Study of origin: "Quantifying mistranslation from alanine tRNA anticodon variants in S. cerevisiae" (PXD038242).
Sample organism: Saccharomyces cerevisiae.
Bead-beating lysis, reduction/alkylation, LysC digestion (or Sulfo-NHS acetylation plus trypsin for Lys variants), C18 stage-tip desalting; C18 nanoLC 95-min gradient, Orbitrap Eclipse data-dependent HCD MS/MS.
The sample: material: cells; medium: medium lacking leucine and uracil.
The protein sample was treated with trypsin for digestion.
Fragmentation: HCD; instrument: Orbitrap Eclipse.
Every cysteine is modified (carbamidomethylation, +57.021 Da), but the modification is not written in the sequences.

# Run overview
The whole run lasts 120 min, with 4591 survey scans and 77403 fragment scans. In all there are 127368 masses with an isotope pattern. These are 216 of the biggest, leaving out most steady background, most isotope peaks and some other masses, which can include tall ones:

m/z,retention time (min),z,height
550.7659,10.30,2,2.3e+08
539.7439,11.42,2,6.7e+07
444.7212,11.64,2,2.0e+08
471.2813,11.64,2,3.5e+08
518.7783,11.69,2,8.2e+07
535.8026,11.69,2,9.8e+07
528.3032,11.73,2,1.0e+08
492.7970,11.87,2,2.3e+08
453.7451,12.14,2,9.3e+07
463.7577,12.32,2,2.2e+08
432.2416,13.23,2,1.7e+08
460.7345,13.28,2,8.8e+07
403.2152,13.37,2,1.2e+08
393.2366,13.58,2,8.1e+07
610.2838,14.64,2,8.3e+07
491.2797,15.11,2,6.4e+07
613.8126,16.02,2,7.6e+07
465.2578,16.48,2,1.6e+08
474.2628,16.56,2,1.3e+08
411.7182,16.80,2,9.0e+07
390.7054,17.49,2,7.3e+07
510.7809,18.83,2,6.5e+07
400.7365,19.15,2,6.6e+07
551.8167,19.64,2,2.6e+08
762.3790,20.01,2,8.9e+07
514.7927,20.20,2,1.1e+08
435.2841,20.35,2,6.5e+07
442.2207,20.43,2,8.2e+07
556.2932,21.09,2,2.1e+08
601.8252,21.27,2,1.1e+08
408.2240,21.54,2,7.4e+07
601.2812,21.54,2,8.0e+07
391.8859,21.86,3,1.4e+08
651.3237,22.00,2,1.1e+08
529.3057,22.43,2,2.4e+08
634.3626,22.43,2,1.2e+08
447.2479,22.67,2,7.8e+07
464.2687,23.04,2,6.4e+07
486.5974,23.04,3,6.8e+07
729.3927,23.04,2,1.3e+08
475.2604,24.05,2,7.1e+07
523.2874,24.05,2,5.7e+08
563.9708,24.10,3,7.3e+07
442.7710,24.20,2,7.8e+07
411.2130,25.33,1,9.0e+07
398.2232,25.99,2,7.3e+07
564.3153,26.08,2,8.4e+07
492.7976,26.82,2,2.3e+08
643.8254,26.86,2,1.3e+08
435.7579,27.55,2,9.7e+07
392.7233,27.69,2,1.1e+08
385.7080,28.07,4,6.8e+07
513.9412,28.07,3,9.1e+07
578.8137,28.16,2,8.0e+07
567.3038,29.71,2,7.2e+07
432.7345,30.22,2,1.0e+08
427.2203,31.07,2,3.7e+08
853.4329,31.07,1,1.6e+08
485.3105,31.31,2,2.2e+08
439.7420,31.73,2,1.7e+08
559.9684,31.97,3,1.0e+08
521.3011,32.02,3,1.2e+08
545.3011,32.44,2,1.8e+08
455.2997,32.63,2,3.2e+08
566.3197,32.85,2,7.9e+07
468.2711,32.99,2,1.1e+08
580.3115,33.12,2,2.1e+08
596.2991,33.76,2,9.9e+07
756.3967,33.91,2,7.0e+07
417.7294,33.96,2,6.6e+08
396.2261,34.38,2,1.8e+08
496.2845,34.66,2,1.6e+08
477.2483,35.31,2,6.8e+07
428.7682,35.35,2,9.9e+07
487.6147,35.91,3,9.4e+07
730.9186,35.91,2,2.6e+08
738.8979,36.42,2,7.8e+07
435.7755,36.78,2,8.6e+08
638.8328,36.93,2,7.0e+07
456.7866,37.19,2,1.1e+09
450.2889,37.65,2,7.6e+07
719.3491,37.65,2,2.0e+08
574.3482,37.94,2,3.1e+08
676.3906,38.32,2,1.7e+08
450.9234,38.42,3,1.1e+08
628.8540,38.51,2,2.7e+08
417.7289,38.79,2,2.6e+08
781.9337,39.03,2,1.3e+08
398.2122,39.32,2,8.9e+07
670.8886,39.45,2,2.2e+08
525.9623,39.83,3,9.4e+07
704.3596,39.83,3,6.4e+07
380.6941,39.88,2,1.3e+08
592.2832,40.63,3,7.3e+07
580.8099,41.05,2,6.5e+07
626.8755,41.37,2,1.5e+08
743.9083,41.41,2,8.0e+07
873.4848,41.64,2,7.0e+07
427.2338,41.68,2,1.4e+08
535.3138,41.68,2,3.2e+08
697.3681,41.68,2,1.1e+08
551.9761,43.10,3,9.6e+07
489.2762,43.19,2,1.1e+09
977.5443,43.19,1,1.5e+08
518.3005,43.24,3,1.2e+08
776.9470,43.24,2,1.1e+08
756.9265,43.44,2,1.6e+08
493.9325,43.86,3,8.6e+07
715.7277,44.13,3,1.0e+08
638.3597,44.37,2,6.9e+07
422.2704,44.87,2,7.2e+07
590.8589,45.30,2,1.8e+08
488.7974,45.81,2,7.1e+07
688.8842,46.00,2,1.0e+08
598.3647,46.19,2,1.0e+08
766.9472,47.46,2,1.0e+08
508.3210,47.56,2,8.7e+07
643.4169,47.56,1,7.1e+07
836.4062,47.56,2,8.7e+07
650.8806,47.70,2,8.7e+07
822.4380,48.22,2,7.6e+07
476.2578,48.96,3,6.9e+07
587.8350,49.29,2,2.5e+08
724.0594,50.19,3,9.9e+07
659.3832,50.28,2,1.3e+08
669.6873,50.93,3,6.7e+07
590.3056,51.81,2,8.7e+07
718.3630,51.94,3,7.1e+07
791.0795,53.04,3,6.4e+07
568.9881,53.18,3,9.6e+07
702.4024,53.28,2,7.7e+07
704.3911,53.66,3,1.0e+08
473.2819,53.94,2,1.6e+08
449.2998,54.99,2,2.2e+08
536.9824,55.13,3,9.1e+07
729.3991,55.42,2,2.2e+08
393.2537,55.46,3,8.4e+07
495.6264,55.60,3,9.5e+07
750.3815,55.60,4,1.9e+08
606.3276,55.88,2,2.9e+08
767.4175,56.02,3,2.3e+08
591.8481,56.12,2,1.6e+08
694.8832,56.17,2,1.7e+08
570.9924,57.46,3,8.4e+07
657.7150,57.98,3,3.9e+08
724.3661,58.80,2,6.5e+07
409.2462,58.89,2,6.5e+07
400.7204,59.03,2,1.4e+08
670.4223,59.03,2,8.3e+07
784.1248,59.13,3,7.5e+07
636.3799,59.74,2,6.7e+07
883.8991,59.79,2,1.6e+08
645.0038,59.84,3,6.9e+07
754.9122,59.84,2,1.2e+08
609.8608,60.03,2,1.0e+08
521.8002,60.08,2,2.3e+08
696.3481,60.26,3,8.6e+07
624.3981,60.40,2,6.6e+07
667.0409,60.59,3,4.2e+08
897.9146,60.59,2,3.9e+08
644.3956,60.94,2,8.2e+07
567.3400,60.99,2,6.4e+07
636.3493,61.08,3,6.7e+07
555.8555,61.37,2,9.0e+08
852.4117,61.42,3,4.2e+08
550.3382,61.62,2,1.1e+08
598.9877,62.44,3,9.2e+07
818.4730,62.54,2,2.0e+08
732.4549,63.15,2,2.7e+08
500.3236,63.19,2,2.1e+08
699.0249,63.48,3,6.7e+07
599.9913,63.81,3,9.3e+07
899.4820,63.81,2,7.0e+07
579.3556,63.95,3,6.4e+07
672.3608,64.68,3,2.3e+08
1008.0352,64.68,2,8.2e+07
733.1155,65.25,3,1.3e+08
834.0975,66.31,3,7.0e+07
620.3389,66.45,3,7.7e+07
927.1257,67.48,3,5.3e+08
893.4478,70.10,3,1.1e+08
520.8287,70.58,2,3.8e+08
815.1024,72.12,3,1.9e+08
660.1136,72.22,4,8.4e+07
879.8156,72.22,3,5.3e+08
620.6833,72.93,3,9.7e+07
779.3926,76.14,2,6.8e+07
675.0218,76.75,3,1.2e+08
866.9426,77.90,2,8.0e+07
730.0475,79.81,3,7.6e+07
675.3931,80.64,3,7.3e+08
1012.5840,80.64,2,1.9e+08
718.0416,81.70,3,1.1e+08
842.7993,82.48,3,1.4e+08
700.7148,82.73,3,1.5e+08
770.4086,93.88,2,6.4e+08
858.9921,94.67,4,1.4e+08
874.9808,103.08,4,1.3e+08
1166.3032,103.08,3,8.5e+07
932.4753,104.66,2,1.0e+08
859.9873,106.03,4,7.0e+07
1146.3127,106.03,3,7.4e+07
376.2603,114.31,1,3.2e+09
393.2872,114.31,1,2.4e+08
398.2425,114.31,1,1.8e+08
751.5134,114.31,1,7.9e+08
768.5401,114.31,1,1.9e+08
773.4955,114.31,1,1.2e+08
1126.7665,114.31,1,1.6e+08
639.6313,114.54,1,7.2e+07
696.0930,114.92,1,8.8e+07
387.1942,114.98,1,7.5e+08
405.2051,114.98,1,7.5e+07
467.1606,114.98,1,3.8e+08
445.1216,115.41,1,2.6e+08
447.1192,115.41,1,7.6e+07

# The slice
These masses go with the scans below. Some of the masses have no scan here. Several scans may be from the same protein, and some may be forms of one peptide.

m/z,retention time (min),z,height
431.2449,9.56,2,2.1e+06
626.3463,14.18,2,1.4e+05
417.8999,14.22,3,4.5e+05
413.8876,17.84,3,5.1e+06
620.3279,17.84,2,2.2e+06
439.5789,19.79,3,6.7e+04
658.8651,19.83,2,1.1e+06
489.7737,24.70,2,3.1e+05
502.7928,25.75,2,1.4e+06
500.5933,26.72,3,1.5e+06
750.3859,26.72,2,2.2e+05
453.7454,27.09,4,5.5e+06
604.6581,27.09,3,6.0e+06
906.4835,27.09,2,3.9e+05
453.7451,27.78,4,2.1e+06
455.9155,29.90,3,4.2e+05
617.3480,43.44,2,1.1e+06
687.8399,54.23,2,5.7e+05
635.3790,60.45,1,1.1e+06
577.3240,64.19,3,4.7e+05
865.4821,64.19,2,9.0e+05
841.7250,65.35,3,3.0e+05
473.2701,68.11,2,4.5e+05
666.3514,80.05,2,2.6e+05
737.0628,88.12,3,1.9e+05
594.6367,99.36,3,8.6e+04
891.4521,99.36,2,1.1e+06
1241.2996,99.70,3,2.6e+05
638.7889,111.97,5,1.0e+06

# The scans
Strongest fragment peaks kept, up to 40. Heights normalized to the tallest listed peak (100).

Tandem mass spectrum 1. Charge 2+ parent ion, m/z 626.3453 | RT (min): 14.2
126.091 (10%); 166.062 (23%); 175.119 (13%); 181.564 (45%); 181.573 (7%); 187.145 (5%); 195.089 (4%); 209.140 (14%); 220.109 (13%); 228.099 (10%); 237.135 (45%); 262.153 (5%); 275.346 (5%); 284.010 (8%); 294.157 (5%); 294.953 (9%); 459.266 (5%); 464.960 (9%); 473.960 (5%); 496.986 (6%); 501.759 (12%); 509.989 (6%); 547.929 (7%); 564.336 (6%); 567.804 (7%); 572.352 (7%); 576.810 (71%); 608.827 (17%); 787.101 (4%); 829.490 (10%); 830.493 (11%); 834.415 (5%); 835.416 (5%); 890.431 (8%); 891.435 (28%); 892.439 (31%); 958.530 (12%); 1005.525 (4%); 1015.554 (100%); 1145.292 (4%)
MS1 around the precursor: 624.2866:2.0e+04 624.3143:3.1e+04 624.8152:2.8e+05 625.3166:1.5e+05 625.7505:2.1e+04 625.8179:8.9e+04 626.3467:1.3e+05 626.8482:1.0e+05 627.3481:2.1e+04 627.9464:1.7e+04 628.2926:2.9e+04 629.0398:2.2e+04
Marked peaks:
126.091  immonium K(ac)-NH3
175.119  y1
195.089  internal HG
209.140  a2
237.135  b2
294.157  b3
459.266  y3
567.804  y9-H2O 2+
572.352  y4
576.810  y9 2+
829.490  y6
958.530  y7
1015.554  y8
Putative peptide: VHGESK(ac)IK(ac)NR
Estimated probability: 90%
Protein: Ribosome biogenesis protein NOP53 (NOP53, Q12080)

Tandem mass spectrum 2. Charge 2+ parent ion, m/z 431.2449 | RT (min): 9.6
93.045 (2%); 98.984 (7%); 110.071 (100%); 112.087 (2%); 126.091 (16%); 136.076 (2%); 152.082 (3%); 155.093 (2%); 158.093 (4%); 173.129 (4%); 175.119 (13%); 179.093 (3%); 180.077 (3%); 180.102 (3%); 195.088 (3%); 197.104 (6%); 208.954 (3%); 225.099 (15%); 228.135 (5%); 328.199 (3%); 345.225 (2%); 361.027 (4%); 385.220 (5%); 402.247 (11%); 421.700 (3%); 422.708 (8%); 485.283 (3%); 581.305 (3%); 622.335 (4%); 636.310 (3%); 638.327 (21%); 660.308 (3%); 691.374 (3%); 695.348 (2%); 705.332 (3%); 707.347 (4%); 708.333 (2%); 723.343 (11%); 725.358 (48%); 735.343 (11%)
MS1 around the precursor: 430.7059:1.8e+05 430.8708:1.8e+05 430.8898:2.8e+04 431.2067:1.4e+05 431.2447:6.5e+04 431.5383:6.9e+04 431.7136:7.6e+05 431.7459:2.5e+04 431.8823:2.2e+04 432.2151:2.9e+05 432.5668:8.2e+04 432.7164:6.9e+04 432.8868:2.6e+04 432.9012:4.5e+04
Marked peaks:
112.087  immonium R-NH3
126.091  immonium K(ac)-NH3
158.093  y1-NH3
175.119  y1
228.135  b2
691.374  y6
Putative peptide: K(ac)GTK(ac)TSR
Estimated probability: 40%
Protein: Fatty acid elongase 2 (ELO2, P25358), if the peptide is right

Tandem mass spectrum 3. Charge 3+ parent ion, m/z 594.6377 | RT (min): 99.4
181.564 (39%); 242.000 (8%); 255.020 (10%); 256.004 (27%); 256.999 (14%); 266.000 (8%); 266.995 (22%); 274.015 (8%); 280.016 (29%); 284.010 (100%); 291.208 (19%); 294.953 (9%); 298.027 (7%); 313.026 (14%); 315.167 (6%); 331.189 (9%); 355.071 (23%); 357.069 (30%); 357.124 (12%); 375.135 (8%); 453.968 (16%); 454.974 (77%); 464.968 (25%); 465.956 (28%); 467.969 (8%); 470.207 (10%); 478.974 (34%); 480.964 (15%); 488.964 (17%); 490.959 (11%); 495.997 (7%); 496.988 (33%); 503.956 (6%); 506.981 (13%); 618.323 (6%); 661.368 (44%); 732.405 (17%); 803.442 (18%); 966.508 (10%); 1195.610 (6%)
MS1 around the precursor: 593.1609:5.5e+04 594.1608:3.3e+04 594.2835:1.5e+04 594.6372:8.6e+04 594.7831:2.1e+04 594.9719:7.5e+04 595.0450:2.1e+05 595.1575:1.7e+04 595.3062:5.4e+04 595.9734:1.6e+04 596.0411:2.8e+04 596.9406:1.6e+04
Marked peaks:
331.189  y5 2+
357.124  b3-H2O
375.135  b3
470.207  b4-H2O
661.368  y5
732.405  y6
803.442  y7
966.508  y8
1195.610  y10
Putative peptide: (ac)-MNSLVTQYAAPLFER
Estimated probability: 90%
Protein: Fatty acid elongase 2 (ELO2, P25358)

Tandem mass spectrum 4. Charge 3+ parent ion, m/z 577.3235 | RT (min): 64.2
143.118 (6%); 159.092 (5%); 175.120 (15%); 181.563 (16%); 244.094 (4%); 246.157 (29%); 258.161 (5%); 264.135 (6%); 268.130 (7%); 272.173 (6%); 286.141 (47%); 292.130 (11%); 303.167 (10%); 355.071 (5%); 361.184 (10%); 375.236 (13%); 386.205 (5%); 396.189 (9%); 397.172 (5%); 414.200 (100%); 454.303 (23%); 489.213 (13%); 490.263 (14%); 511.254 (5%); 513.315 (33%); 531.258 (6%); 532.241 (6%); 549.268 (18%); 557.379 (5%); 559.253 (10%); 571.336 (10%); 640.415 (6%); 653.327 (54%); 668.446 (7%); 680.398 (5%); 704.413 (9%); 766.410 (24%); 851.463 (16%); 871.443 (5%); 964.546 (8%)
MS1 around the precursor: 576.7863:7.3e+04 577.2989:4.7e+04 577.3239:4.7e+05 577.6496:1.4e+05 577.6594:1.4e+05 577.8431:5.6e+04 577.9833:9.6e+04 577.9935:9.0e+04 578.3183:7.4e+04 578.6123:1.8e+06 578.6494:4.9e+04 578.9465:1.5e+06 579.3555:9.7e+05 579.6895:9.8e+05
Marked peaks:
143.118  a1
175.120  y1
375.236  y3
414.200  internal EGNL
454.303  b3
490.263  y4
511.254  internal PEGNL
653.327  y5
680.398  b5
766.410  y6
851.463  b7
964.546  b8
Putative peptide: K(ac)LK(ac)PEGNLLYDTVR
Estimated probability: 85%
Protein: Ribosome biogenesis protein NOP53 (NOP53, Q12080)

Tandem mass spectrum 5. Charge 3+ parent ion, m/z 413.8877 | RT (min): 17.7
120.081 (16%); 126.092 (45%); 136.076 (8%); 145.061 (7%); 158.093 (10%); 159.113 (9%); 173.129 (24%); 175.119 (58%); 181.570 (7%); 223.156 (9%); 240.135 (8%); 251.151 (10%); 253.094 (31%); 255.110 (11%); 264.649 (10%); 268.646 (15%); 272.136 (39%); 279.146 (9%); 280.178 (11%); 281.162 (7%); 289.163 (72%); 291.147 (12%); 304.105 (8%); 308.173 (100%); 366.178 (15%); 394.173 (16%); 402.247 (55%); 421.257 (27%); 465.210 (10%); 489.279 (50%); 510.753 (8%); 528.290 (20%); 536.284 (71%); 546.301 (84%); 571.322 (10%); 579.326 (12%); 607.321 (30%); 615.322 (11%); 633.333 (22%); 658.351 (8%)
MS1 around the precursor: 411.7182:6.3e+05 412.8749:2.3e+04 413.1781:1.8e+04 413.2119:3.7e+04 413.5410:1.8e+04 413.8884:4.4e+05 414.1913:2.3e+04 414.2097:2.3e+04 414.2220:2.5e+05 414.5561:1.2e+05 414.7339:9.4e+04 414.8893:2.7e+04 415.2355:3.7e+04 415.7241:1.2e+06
Marked peaks:
126.092  immonium K(ac)-NH3
145.061  internal SG
158.093  y1-NH3
175.119  y1
223.156  internal HI-CO
251.151  internal HI
264.649  y5-H2O 2+
268.646  b4 2+
272.136  y2-NH3
280.178  a2
289.163  y2
291.147  b2-NH3
308.173  b2
366.178  internal HID
402.247  y3
421.257  b3
489.279  y4
528.290  y5-H2O
536.284  b4
546.301  y5
579.326  a5
607.321  b5
615.322  y6-H2O
633.333  y6
Putative peptide: K(ac)HIDASGSINR
Estimated probability: 99%
Protein: Small ribosomal subunit protein eS19A (RPS19A, P07280) (or a close relative)

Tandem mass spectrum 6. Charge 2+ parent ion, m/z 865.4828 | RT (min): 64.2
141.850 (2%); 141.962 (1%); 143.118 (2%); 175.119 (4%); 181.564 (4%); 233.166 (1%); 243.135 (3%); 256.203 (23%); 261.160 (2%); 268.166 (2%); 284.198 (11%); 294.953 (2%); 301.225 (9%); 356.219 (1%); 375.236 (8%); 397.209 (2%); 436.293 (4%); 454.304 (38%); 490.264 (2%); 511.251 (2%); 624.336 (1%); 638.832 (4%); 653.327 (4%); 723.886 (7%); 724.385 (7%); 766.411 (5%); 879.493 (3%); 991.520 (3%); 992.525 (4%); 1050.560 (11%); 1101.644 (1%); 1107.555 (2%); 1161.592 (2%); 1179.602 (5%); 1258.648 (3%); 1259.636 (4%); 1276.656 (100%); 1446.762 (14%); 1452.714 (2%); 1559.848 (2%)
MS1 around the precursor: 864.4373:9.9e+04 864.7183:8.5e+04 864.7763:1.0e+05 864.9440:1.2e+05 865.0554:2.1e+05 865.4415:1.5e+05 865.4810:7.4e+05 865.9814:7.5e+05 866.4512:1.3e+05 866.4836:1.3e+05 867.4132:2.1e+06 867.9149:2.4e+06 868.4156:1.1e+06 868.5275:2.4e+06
The same neutral mass as scan 4, at another charge and at about the same time. Shared peaks include scan 4's b3, y1, y3, y4, y5 and y6.
Marked peaks:
143.118  a1
175.119  y1
256.203  a2
268.166  internal K(ac)P
284.198  b2
375.236  y3
397.209  internal K(ac)PE
436.293  b3-H2O
454.304  b3
490.264  y4
511.251  internal PEGNL
624.336  internal PEGNLL
638.832  y11 2+
653.327  y5
723.886  y12 2+
724.385  y12 2+ M+1
766.411  y6
879.493  y7
1050.560  y9
1161.592  y10-H2O
1179.602  y10
1258.648  y11-H2O
1259.636  y11-NH3
1276.656  y11
1446.762  y12
1559.848  y13
Putative peptide: K(ac)LK(ac)PEGNLLYDTVR
Estimated probability: 90%
Protein: Ribosome biogenesis protein NOP53 (NOP53, Q12080)

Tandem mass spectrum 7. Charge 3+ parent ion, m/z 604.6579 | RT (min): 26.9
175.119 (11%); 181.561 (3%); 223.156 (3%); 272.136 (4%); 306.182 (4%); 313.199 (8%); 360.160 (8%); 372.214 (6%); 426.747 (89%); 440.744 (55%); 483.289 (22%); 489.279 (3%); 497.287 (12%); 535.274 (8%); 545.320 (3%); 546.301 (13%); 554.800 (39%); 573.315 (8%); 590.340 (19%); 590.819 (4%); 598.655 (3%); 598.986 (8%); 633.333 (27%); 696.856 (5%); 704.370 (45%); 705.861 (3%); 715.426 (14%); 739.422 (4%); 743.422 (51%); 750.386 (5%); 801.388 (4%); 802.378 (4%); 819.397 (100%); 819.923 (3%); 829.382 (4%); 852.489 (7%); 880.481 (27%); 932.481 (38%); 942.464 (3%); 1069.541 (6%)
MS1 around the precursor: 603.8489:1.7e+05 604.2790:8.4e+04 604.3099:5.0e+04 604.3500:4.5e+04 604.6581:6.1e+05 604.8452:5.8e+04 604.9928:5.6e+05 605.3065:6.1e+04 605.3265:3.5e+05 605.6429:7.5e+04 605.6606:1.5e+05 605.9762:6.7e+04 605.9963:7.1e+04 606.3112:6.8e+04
Relative to scan 5, this peptide measures about 572.31 Da heavier. Recurring here: that scan's y1, y4, y5 and y6. Moved by the same mass, divided by the ion's charge: that scan's b2 to 880.481 (b7 here), b4 2+ to 554.800 (b9 2+ here).
Marked peaks:
175.119  y1
272.136  y2-NH3
313.199  b3
372.214  b6 2+
440.744  b7 2+
489.279  y4
497.287  b8 2+
535.274  y10 2+
545.320  a5
546.301  y5
554.800  b9 2+
573.315  b5
598.655  parent-H2O 3+
598.986  parent-NH3 3+
633.333  y6
696.856  b13-H2O 2+
704.370  y7
705.861  b13 2+
715.426  a6
743.422  b6
750.386  y13 2+
801.388  y8-H2O
802.378  y8-NH3
819.397  y8
819.923  y14-NH3 2+
852.489  a7
880.481  b7
932.481  y9
1069.541  y10
Putative peptide: GVRPYK(ac)HIDASGSINR
Estimated probability: 99%
Protein: Small ribosomal subunit protein eS19A (RPS19A, P07280) (or a close relative)

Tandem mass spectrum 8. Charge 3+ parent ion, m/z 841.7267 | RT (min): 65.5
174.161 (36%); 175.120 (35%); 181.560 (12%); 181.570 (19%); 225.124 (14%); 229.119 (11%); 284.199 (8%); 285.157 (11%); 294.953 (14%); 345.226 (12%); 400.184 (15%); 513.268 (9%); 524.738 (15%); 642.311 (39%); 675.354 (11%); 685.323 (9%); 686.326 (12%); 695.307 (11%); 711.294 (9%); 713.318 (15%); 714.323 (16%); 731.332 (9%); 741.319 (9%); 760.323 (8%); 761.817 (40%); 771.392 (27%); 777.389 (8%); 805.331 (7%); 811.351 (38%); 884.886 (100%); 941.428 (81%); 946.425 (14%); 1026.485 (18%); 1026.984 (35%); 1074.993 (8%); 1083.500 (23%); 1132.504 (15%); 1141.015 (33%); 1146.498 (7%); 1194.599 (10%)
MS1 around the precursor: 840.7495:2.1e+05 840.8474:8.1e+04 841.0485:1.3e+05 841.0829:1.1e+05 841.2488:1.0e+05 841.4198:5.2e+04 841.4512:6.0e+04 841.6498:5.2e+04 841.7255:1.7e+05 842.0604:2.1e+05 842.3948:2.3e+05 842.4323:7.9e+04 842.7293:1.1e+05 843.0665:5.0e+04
Marked peaks:
175.120  y1
225.124  b2-H2O
229.119  internal ID
284.199  internal K(ac)L
285.157  internal NK(ac)
400.184  internal DNK(ac)
513.268  internal IDNK(ac)
524.738  y8 2+
642.311  b5
675.354  y5
711.294  y11 2+
761.817  y12 2+
811.351  y13 2+
884.886  y14 2+
941.428  y15 2+
1026.485  y16 2+
1026.984  y16 2+ M+1
1074.993  y17-NH3 2+
1083.500  y17 2+
1132.504  y18-NH3 2+
1141.015  y18 2+
Putative peptide: (ac)-SIDNK(ac)LFVTEEDEEDRTQDR
Estimated probability: 99%
Protein: DNA-directed RNA polymerase III subunit RPC5 (RPC37, P36121)

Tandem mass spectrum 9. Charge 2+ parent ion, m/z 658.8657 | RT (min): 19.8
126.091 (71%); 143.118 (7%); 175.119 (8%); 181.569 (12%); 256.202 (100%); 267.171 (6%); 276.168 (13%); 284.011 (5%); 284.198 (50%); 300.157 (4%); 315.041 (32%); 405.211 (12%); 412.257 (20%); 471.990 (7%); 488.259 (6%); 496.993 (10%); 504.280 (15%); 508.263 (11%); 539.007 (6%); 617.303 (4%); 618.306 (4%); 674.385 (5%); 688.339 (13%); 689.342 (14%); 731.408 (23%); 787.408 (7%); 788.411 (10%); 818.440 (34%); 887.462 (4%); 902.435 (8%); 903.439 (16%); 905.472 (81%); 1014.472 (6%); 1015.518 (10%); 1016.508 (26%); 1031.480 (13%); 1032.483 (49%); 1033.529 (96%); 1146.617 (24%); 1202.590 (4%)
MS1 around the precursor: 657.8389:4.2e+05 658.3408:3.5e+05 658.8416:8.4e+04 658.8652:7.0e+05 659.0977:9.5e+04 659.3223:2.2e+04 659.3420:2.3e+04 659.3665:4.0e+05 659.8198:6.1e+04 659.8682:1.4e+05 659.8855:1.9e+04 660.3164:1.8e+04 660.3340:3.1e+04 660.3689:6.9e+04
Marked peaks:
126.091  immonium K(ac)-NH3
143.118  a1
175.119  y1
256.202  a2
267.171  b2-NH3
276.168  y2
284.198  b2
405.211  y3
412.257  b3
504.280  y4
508.263  y9-H2O 2+
674.385  y5
731.408  y6
818.440  y7
887.462  y8-H2O
905.472  y8
1015.518  y9-H2O
1016.508  y9-NH3
1033.529  y9
1146.617  y10
Putative peptide: K(ac)LQSSGK(ac)VETR
Estimated probability: 90%
Protein: Ribosome biogenesis protein NOP53 (NOP53, Q12080)

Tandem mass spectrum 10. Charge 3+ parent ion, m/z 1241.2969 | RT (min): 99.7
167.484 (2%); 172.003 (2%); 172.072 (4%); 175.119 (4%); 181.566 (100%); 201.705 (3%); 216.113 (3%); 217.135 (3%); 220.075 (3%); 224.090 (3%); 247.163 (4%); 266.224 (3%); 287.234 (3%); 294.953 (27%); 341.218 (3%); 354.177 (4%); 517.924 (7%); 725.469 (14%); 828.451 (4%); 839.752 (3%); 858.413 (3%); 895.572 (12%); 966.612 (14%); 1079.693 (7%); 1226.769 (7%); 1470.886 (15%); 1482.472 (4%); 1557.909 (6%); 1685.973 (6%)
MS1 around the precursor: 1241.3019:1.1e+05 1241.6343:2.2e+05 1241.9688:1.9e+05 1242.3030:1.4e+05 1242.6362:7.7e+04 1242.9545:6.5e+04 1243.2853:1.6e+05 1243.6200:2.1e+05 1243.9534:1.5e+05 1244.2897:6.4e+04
Marked peaks:
172.072  b2
175.119  y1
341.218  internal INL
354.177  b4-H2O
725.469  y6
895.572  y8
966.612  y9
1079.693  y10
1226.769  y11
1470.886  y13
1557.909  y14
1685.973  y15
Putative peptide: GNVTIDSNDGQDHN(deam)NINNLQSPFFIAGIPINLLR
Estimated probability: 20%
Close rivals: GNVTIDSNDGQDHNNIN(deam)NLQSPFFIAGIPINLLR 15%; GNVTIDSN(deam)DGQDHNNINNLQSPFFIAGIPINLLR 15%; GNVTIDSNDGQDHNN(deam)INNLQSPFFIAGIPINLLR 15%
Protein: Ribosome quality control complex subunit 1 (RQC1, Q05468), if the peptide is right

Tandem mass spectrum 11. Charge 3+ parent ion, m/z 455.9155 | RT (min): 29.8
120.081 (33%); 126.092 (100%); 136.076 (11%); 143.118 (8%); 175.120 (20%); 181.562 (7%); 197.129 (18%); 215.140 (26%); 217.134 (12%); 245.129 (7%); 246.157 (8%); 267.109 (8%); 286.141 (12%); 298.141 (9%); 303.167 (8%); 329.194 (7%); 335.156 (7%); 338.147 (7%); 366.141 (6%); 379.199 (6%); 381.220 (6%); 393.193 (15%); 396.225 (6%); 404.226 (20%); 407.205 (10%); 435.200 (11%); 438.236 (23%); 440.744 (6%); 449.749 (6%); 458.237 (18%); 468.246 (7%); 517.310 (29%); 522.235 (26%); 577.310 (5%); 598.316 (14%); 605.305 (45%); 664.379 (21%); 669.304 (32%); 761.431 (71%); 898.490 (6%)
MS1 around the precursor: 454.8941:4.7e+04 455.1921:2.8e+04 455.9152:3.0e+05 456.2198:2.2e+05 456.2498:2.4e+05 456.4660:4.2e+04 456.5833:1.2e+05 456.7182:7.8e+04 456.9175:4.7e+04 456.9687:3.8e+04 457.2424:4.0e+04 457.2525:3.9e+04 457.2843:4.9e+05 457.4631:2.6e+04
Marked peaks:
120.081  immonium F
126.092  immonium K(ac)-NH3
143.118  a1
175.120  y1
217.134  internal PF-CO
245.129  internal PF
246.157  y2
267.109  internal EH
298.141  internal PAE
338.147  internal AEH
381.220  y7 2+
404.226  y4
435.200  internal PAEH
440.744  y8-H2O 2+
449.749  y8 2+
468.246  b4
517.310  y5
577.310  a5
598.316  y11 2+
605.305  b5
664.379  y6
761.431  y7
898.490  y8
Putative peptide: K(ac)PAEHPFISAAR
Estimated probability: 90%
Close rivals: (ac)-KPAEHPFISAAR 5%
Same sequence; the site is what is uncertain.
Protein: DNA-directed RNA polymerase III subunit RPC5 (RPC37, P36121)

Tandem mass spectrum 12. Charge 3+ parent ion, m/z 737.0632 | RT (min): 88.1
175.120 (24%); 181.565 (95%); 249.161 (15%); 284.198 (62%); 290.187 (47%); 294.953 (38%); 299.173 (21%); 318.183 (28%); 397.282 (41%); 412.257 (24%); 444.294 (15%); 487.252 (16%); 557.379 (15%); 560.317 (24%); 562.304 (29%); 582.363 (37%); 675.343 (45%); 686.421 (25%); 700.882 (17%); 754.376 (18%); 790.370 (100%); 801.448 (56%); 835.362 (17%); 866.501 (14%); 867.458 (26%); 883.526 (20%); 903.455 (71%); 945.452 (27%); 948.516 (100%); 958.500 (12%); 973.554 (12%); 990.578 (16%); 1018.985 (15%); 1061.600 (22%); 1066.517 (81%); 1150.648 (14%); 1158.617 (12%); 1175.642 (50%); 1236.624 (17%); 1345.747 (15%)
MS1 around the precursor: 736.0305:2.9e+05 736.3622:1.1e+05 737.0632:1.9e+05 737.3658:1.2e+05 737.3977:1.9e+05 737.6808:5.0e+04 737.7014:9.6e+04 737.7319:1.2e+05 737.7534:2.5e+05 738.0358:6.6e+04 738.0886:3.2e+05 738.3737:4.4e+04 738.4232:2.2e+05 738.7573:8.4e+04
Marked peaks:
175.120  y1
299.173  b3
412.257  b4
560.317  y5
562.304  internal K(ac)PFF
582.363  b5
675.343  y6
790.370  y7
903.455  y8
958.500  b16-H2O 2+
973.554  b8
1066.517  y9
1236.624  y10
Putative peptide: VAQLK(ac)PFFK(ac)YIDDANVTR
Estimated probability: 90%
Protein: DNA-directed RNA polymerase III subunit RPC5 (RPC37, P36121)

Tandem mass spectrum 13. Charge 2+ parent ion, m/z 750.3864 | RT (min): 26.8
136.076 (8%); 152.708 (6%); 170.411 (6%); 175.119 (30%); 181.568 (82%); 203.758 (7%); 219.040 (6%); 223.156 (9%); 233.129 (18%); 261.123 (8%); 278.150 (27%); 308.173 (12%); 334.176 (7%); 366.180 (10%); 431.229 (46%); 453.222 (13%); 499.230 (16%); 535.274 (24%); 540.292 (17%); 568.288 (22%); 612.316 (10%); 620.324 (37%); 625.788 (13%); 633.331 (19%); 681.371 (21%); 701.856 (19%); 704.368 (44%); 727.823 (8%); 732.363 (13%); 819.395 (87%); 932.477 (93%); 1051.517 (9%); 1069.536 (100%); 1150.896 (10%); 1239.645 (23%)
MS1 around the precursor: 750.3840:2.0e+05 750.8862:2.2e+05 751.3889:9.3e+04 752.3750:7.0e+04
Against scan 5, the neutral mass is about 260.12 Da heavier. Recurring here: scan 5's y1 and y6. Moved by the same mass: that scan's b2 to 568.288 (b4 here), b3 to 681.371 (b5 here).
Marked peaks:
136.076  immonium Y
175.119  y1
233.129  a2
261.123  b2
308.173  internal K(ac)H
334.176  internal YK(ac)
366.180  internal HID
431.229  b3
535.274  y10 2+
540.292  a4
568.288  b4
620.324  y11 2+
633.331  y6
681.371  b5
701.856  y12 2+
704.368  y7
819.395  y8
932.477  y9
1069.536  y10
1239.645  y11
Putative peptide: PYK(ac)HIDASGSINR
Estimated probability: 99%
Protein: Small ribosomal subunit protein eS19A (RPS19A, P07280) (or a close relative)

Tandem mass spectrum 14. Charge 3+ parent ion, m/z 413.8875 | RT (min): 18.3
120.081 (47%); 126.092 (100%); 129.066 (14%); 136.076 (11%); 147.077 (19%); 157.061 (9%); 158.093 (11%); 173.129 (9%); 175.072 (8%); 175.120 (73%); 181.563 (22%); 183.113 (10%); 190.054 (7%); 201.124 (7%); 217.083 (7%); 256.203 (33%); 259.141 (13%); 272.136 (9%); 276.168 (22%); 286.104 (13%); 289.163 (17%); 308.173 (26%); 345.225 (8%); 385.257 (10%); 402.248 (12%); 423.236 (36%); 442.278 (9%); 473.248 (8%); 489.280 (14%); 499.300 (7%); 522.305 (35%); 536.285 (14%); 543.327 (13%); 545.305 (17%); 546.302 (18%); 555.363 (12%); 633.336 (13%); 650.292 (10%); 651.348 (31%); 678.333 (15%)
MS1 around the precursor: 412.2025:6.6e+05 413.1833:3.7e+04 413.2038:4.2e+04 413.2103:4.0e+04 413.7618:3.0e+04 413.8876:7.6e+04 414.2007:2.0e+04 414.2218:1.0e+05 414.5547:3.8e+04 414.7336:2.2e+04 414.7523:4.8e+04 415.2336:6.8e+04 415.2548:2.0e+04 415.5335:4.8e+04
The same precursor as scan 5. Shared peaks include that scan's b2, b4, y1, y2, y3, y4, y5 and y6.
Marked peaks:
126.092  immonium K(ac)-NH3
158.093  y1-NH3
175.120  y1
272.136  y2-NH3
289.163  y2
308.173  b2
402.248  y3
489.280  y4
536.285  b4
546.302  y5
633.336  y6
Putative peptide: K(ac)HIDASGSINR
Estimated probability: 98%
Protein: Small ribosomal subunit protein eS19A (RPS19A, P07280) (or a close relative)

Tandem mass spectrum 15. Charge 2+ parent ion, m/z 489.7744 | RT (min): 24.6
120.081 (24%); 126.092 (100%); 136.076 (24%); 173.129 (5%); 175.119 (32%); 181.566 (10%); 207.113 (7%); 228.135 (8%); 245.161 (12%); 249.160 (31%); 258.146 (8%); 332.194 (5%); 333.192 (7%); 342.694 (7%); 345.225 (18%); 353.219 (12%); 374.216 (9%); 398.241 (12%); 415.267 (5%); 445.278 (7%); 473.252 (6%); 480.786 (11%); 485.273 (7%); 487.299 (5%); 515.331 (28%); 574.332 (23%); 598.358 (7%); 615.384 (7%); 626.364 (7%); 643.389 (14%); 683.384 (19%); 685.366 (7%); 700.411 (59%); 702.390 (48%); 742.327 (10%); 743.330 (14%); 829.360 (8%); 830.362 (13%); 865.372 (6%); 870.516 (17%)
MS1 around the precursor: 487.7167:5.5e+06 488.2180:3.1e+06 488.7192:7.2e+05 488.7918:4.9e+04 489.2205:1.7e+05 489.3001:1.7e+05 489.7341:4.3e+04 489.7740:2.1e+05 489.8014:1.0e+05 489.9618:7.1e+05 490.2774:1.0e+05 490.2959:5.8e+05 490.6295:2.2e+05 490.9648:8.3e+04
Marked peaks:
136.076  immonium Y
175.119  y1
249.160  a2
342.694  y6-H2O 2+
374.216  y3
487.299  y4
574.332  y5
685.366  y6-NH3
702.390  y6
Putative peptide: YIQSLAQR
Estimated probability: 99%
Protein: Ribosome quality control complex subunit 1 (RQC1, Q05468)

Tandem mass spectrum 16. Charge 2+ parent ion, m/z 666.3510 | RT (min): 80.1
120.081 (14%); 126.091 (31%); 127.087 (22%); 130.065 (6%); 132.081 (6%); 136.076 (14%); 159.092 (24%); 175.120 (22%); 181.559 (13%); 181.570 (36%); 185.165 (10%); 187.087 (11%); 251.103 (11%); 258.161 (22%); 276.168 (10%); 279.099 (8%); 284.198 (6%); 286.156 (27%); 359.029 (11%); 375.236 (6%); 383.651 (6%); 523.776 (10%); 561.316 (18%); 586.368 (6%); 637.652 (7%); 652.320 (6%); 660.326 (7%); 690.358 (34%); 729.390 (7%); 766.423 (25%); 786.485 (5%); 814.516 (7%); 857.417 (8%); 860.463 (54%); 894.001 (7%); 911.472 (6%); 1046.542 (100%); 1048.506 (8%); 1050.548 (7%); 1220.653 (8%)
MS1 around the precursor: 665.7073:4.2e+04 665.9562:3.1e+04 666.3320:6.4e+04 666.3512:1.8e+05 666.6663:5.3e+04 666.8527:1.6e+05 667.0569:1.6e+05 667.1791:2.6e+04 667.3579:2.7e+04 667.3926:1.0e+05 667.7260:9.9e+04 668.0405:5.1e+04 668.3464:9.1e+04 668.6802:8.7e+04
Marked peaks:
126.091  immonium K(ac)-NH3
159.092  immonium W
175.120  y1
258.161  a2
276.168  y2
286.156  b2
375.236  y3
523.776  y7 2+
561.316  y4
690.358  y5
860.463  y6
1046.542  y7
Putative peptide: VWWK(ac)EWVTR
Estimated probability: 99%
Protein: Fatty acid elongase 2 (ELO2, P25358)

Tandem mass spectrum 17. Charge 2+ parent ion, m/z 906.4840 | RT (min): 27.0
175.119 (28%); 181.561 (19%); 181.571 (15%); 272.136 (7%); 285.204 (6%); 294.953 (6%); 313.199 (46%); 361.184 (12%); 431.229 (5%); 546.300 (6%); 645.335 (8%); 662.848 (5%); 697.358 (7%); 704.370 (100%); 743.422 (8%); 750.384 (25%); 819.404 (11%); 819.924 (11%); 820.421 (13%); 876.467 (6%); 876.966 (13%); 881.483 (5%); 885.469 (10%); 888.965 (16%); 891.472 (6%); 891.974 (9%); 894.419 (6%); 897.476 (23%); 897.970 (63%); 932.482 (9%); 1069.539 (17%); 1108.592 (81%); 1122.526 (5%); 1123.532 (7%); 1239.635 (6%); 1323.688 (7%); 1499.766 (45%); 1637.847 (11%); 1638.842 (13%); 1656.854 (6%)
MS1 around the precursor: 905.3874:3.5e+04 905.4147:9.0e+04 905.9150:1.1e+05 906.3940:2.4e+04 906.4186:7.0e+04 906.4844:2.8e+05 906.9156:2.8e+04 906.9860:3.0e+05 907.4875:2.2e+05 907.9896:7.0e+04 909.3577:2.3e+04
Same neutral mass as scan 7, at another charge and at about the same time. Recurring here: scan 7's b6, y1, y5, y7, y8, y9, y10 and y13 2+.
Marked peaks:
175.119  y1
272.136  y2-NH3
285.204  a3
313.199  b3
431.229  internal PYK(ac)
546.300  y5
704.370  y7
743.422  b6
750.384  y13 2+
819.404  y8
819.924  y14-NH3 2+
820.421  y14-NH3 2+ M+1
897.476  parent-H2O 2+
897.970  parent-NH3 2+
932.482  y9
1069.539  y10
1108.592  b9
1239.635  y11
1323.688  b12
1499.766  y13
1637.847  b15
1638.842  y14-NH3
Putative peptide: GVRPYK(ac)HIDASGSINR
Estimated probability: 99%
Protein: Small ribosomal subunit protein eS19A (RPS19A, P07280) (or a close relative)

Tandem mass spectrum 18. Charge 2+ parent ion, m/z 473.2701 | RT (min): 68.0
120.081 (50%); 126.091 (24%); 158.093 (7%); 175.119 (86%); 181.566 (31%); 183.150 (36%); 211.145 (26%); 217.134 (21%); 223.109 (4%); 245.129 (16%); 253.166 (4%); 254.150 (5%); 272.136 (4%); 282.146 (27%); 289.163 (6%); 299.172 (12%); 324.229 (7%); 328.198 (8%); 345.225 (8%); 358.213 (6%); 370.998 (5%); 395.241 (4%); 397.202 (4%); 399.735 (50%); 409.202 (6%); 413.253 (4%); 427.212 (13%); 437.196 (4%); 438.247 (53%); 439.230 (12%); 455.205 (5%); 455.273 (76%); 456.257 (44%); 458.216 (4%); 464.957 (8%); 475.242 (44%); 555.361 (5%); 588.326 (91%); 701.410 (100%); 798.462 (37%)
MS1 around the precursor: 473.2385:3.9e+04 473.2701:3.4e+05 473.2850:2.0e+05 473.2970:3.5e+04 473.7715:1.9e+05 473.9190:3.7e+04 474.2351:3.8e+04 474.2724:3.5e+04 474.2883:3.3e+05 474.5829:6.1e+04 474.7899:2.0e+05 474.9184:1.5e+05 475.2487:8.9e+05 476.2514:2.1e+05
Marked peaks:
120.081  immonium F
158.093  y1-NH3
175.119  y1
183.150  internal PL-CO
211.145  internal PL
217.134  a2
245.129  b2
272.136  y2-NH3
289.163  y2
324.229  internal PLL
358.213  b3
399.735  y6 2+
413.253  internal LLW
458.216  y3-NH3
475.242  y3
588.326  y4
701.410  y5
798.462  y6
Putative peptide: FPLLWNR
Estimated probability: 99%
Protein: Ribosome quality control complex subunit 1 (RQC1, Q05468)

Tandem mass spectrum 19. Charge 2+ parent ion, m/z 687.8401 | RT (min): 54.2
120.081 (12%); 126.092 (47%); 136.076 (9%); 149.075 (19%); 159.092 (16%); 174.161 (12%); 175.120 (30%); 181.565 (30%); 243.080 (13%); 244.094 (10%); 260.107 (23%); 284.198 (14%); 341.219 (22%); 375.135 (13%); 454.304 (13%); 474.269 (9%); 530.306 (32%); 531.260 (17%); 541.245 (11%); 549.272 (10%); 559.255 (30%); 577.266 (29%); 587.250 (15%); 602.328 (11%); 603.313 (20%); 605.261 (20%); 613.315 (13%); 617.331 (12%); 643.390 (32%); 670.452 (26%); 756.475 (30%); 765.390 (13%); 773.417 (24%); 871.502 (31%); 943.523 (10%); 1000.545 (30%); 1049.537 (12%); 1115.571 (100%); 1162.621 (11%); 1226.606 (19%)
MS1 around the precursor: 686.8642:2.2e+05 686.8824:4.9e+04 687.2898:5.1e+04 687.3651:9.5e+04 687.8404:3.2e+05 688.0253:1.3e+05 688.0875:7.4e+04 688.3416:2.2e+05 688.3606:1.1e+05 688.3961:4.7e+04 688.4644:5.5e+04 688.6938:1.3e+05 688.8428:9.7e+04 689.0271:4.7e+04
Marked peaks:
175.120  y1
243.080  b2-NH3
244.094  internal QD
260.107  b2
341.219  internal LLN
375.135  b3
530.306  y4
613.315  y10-H2O 2+
643.390  y5
756.475  y6
871.502  y7
1000.545  y8
1115.571  y9
1226.606  y10-NH3
Putative peptide: MQDEDLLNQIR
Estimated probability: 99%
Protein: Ribosome quality control complex subunit 1 (RQC1, Q05468)

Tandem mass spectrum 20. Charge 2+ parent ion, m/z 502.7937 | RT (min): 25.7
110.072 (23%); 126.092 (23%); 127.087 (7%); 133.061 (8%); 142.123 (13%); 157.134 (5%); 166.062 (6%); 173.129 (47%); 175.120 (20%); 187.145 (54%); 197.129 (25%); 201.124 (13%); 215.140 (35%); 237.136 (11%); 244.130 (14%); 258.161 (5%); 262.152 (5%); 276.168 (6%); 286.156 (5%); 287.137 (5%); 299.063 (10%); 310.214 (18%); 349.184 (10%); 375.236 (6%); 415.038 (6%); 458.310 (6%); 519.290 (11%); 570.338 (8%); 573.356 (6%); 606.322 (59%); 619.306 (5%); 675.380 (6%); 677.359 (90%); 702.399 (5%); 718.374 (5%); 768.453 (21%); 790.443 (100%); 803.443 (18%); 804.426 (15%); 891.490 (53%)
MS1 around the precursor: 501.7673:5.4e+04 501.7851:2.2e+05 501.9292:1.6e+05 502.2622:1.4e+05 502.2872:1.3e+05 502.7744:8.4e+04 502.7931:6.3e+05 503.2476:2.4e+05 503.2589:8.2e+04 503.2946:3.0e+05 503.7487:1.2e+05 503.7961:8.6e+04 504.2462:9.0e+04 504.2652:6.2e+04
Marked peaks:
126.092  immonium K(ac)-NH3
175.120  y1
187.145  a2
197.129  b2-H2O
215.140  b2
262.152  y2
310.214  b3-H2O
349.184  y3
519.290  y4
606.322  y5
677.359  y6
790.443  y7
891.490  y8
Putative peptide: ITLASK(ac)SSR
Estimated probability: 99%
Protein: Ribosome quality control complex subunit 1 (RQC1, Q05468)

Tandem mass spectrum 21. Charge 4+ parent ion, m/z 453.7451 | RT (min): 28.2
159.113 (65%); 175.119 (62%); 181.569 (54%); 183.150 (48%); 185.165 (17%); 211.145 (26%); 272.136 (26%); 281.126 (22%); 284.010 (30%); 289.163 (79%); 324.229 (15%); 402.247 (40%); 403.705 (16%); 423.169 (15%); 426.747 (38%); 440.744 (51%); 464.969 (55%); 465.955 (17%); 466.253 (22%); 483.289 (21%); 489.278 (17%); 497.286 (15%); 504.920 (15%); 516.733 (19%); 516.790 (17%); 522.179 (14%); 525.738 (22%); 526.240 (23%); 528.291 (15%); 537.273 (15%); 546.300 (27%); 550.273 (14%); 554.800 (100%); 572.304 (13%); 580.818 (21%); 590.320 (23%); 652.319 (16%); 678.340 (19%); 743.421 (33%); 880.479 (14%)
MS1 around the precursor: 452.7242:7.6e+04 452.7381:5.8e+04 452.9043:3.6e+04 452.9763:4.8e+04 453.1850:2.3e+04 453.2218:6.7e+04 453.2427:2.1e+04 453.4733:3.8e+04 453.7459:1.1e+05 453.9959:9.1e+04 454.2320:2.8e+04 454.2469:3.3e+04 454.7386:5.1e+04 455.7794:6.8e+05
Same neutral mass as scan 7, in a different charge state. The peaks in common include scan 7's b6, b7, b7 2+, b8 2+, b9 2+, y1, y4 and y5.
Marked peaks:
175.119  y1
272.136  y2-NH3
289.163  y2
402.247  y3
440.744  b7 2+
489.278  y4
497.286  b8 2+
528.291  y5-H2O
546.300  y5
554.800  b9 2+
590.320  b10 2+
743.421  b6
880.479  b7
Putative peptide: GVRPYK(ac)HIDASGSINR
Estimated probability: 70%
Close rivals: (ac)-GVRPYKHIDASGSINR 25%
Same sequence; the site is what is uncertain.
Protein: Small ribosomal subunit protein eS19A (RPS19A, P07280) (or a close relative)

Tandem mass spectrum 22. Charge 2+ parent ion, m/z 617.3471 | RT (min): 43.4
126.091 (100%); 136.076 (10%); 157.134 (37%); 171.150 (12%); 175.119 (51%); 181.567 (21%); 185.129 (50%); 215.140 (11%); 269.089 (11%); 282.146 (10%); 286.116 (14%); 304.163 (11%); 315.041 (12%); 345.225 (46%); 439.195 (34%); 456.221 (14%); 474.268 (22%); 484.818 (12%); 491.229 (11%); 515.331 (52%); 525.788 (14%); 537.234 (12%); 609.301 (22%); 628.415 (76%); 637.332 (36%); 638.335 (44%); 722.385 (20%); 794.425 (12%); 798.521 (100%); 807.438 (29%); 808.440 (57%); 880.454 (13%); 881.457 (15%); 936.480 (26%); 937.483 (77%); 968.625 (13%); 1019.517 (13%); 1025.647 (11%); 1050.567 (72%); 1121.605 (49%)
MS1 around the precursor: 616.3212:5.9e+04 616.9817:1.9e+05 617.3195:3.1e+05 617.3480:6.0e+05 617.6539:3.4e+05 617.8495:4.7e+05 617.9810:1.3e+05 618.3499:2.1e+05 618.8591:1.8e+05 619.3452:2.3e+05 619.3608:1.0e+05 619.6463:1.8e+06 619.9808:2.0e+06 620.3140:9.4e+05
Marked peaks:
126.091  immonium K(ac)-NH3
136.076  immonium Y
157.134  a2
175.119  y1
185.129  b2
304.163  y2
474.268  y3
637.332  y4
807.438  y5
936.480  y6
Putative peptide: IALEK(ac)YK(ac)ER
Estimated probability: 90%
Protein: Ribosome biogenesis protein NOP53 (NOP53, Q12080)

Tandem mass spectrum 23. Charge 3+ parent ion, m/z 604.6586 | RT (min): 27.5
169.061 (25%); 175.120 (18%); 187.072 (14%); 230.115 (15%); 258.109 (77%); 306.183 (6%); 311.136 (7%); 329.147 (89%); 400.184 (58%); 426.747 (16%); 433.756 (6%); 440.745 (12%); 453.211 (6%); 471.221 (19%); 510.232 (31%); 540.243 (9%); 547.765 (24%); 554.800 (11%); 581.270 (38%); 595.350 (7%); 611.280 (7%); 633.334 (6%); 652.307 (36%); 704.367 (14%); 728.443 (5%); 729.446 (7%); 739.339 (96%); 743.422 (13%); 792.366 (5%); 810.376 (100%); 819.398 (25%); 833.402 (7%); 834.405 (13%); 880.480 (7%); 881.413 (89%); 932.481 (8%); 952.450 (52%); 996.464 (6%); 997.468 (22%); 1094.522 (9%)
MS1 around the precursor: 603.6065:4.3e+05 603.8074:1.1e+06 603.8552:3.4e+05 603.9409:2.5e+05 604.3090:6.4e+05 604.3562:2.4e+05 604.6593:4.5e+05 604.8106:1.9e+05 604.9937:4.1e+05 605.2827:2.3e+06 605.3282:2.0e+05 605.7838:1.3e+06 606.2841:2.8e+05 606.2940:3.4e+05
Same neutral mass as scan 17, at another charge and at about the same time. Shared peaks include that scan's b6, y1, y7, y8 and y9.
Marked peaks:
175.120  y1
440.745  b7 2+
554.800  b9 2+
633.334  y6
704.367  y7
743.422  b6
819.398  y8
880.480  b7
932.481  y9
Putative peptide: GVRPYK(ac)HIDASGSINR
Estimated probability: 85%
Protein: Small ribosomal subunit protein eS19A (RPS19A, P07280) (or a close relative)

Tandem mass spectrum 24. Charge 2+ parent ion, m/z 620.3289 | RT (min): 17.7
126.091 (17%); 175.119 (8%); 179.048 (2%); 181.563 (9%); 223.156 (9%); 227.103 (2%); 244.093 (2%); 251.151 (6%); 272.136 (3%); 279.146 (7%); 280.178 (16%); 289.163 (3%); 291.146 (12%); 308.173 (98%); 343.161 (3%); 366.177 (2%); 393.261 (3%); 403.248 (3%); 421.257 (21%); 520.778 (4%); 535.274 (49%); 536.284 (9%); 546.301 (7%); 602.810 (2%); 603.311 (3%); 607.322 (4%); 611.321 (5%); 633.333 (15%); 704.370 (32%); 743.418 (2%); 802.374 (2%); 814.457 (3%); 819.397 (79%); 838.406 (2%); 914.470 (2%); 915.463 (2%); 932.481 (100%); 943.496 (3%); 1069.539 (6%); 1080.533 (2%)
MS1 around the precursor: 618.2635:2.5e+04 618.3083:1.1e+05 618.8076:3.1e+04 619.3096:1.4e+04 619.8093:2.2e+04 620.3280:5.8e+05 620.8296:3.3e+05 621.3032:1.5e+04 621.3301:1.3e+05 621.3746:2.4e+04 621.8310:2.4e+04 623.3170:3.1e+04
The same neutral mass as scan 5, at another charge and at about the same time. Shared peaks include scan 5's b2, b3, b4, b5, y1, y2, y5 and y6.
Marked peaks:
126.091  immonium K(ac)-NH3
175.119  y1
223.156  internal HI-CO
251.151  internal HI
272.136  y2-NH3
280.178  a2
289.163  y2
291.146  b2-NH3
308.173  b2
366.177  internal HID
393.261  a3
403.248  b3-H2O
421.257  b3
535.274  y10 2+
536.284  b4
546.301  y5
607.322  b5
611.321  parent-H2O 2+
633.333  y6
704.370  y7
802.374  y8-NH3
819.397  y8
838.406  b8
914.470  y9-H2O
915.463  y9-NH3
932.481  y9
1069.539  y10
Putative peptide: K(ac)HIDASGSINR
Estimated probability: 99%
Protein: Small ribosomal subunit protein eS19A (RPS19A, P07280) (or a close relative)

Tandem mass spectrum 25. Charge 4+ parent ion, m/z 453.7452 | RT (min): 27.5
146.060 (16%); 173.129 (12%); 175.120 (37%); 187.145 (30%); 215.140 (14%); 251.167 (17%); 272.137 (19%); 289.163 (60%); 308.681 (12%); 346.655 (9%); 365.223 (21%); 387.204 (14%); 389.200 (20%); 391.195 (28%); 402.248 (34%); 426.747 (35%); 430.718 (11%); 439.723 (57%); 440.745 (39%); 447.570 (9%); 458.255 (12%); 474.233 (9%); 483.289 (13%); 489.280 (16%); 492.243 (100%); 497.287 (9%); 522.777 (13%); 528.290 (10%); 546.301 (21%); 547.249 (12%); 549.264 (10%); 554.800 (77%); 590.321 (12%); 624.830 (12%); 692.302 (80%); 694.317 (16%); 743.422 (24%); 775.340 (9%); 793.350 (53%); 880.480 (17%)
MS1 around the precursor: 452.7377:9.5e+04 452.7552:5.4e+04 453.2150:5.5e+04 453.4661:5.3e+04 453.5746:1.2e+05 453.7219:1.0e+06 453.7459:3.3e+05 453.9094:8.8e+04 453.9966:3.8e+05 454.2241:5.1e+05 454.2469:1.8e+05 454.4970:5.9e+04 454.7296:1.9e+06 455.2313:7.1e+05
The same neutral mass as scan 7, in a different charge state. Shared peaks include that scan's b6, b7, b7 2+, b8 2+, b9 2+, y1, y4 and y5.
Marked peaks:
175.120  y1
272.137  y2-NH3
289.163  y2
402.248  y3
440.745  b7 2+
489.280  y4
497.287  b8 2+
528.290  y5-H2O
546.301  y5
554.800  b9 2+
590.321  b10 2+
624.830  b11-H2O 2+
743.422  b6
880.480  b7
Putative peptide: GVRPYK(ac)HIDASGSINR
Estimated probability: 75%
Close rivals: (ac)-GVRPYKHIDASGSINR 25%
Same sequence; the site is what is uncertain.
Protein: Small ribosomal subunit protein eS19A (RPS19A, P07280) (or a close relative)

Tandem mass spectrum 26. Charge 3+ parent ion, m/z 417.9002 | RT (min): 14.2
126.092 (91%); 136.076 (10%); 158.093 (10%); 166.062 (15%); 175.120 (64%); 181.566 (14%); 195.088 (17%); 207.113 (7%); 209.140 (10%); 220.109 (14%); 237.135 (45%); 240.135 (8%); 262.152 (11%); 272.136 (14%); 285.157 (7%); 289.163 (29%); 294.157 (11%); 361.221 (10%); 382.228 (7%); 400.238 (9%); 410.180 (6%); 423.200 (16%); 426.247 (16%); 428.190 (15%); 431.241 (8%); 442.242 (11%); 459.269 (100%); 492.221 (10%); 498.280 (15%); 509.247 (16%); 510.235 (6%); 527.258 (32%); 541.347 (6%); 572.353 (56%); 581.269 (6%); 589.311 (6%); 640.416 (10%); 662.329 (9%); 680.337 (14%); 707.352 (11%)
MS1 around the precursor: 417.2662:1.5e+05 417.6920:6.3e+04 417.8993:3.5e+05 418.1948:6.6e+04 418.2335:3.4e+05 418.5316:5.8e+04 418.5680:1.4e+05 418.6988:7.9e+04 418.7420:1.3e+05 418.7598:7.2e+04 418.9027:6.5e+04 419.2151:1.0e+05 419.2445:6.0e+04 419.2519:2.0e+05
The same neutral mass as scan 1, at another charge and at about the same time. The peaks in common include scan 1's b2, b3, y1, y3 and y4.
Marked peaks:
126.092  immonium K(ac)-NH3
158.093  y1-NH3
175.120  y1
195.088  internal HG
209.140  a2
237.135  b2
272.136  y2-NH3
285.157  internal K(ac)N
289.163  y2
294.157  b3
423.200  b4
442.242  y3-NH3
459.269  y3
492.221  b5-H2O
510.235  b5
572.353  y4
662.329  b6-H2O
680.337  b6
Putative peptide: VHGESK(ac)IK(ac)NR
Estimated probability: 90%
Protein: Ribosome biogenesis protein NOP53 (NOP53, Q12080)

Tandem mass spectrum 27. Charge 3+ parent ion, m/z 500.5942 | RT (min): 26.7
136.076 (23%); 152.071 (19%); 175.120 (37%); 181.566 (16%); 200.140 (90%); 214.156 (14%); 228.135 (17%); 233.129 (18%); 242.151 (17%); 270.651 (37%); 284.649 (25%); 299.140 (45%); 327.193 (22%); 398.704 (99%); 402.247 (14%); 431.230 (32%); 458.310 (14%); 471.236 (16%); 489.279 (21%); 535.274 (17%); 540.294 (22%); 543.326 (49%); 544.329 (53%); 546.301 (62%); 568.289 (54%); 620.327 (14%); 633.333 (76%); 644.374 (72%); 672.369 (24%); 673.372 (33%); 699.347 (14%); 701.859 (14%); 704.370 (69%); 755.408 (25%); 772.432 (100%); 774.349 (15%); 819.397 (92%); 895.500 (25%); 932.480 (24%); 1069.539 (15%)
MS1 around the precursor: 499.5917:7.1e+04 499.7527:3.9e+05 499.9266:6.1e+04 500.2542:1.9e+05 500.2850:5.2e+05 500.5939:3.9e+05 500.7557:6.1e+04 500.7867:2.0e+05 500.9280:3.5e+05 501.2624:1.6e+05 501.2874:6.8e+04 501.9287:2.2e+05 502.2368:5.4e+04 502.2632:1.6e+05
The same neutral mass as scan 13, in a different charge state and at about the same time. The peaks in common include scan 13's y6, y7, y8, y9, y10, y10 2+, y11 2+ and y12 2+.
Marked peaks:
136.076  immonium Y
175.120  y1
200.140  internal IN-CO
228.135  internal IN
233.129  a2
284.649  b4 2+
398.704  b6 2+
402.247  y3
431.230  b3
471.236  internal YK(ac)H
489.279  y4
535.274  y10 2+
540.294  a4
546.301  y5
568.289  b4
620.327  y11 2+
633.333  y6
701.859  y12 2+
704.370  y7
819.397  y8
932.480  y9
1069.539  y10
Putative peptide: PYK(ac)HIDASGSINR
Estimated probability: 99%
Protein: Small ribosomal subunit protein eS19A (RPS19A, P07280) (or a close relative)

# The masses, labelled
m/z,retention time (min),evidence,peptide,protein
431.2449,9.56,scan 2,K(ac)GTK(ac)TSR (only a guess),"ELO2, if the peptide is right"
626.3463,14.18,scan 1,VHGESK(ac)IK(ac)NR,NOP53
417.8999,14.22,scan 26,VHGESK(ac)IK(ac)NR,NOP53
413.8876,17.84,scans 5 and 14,K(ac)HIDASGSINR,RPS19A (or a close relative)
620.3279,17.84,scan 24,K(ac)HIDASGSINR,RPS19A (or a close relative)
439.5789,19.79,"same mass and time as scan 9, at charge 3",K(ac)LQSSGK(ac)VETR,NOP53
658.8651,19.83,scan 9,K(ac)LQSSGK(ac)VETR,NOP53
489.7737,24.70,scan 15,YIQSLAQR,RQC1
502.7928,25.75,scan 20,ITLASK(ac)SSR,RQC1
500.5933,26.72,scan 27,PYK(ac)HIDASGSINR,RPS19A (or a close relative)
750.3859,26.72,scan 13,PYK(ac)HIDASGSINR,RPS19A (or a close relative)
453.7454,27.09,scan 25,GVRPYK(ac)HIDASGSINR (site uncertain),RPS19A (or a close relative)
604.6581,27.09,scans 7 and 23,GVRPYK(ac)HIDASGSINR,RPS19A (or a close relative)
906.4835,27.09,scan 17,GVRPYK(ac)HIDASGSINR,RPS19A (or a close relative)
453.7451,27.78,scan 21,GVRPYK(ac)HIDASGSINR (site uncertain),RPS19A (or a close relative)
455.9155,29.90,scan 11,K(ac)PAEHPFISAAR (site uncertain),RPC37
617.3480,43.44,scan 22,IALEK(ac)YK(ac)ER,NOP53
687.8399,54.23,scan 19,MQDEDLLNQIR,RQC1
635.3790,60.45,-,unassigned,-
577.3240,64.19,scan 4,K(ac)LK(ac)PEGNLLYDTVR,NOP53
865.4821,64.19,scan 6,K(ac)LK(ac)PEGNLLYDTVR,NOP53
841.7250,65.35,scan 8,(ac)-SIDNK(ac)LFVTEEDEEDRTQDR,RPC37
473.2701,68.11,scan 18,FPLLWNR,RQC1
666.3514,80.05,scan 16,VWWK(ac)EWVTR,ELO2
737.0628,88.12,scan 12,VAQLK(ac)PFFK(ac)YIDDANVTR,RPC37
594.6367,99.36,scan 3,(ac)-MNSLVTQYAAPLFER,ELO2
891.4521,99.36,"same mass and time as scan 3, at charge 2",(ac)-MNSLVTQYAAPLFER,ELO2
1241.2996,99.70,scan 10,GNVTIDSNDGQDHN(deam)NINNLQSPFFIAGIPINLLR (only a guess),"RQC1, if the peptide is right"
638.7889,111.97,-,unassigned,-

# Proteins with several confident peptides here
- Scans 1, 4, 6, 9, 22 and 26: 4 peptides of Ribosome biogenesis protein NOP53 (NOP53, Q12080). These scans cover residues 134-143, 253-261 and 408-432 of its 455 residues.
- Scans 3 and 16: 2 peptides of Fatty acid elongase 2 (ELO2, P25358). These scans cover residues 1-15 and 227-235 of its 347 residues. Scan 2 may belong here too.
- Scans 5, 7, 13, 14, 17, 21, 23, 24, 25 and 27: 3 peptides of Small ribosomal subunit protein eS19A (RPS19A, P07280). These scans cover residues 87-102 of its 144 residues. Each could also come from a close relative.
- Scans 8, 11 and 12: 3 peptides of DNA-directed RNA polymerase III subunit RPC5 (RPC37, P36121). These scans cover residues 2-21, 100-111 and 176-193 of its 282 residues.
- Scans 15, 18, 19 and 20: 4 peptides of Ribosome quality control complex subunit 1 (RQC1, Q05468). These scans cover residues 87-95, 433-440, 571-577 and 694-704 of its 723 residues. Scan 10 may belong here too.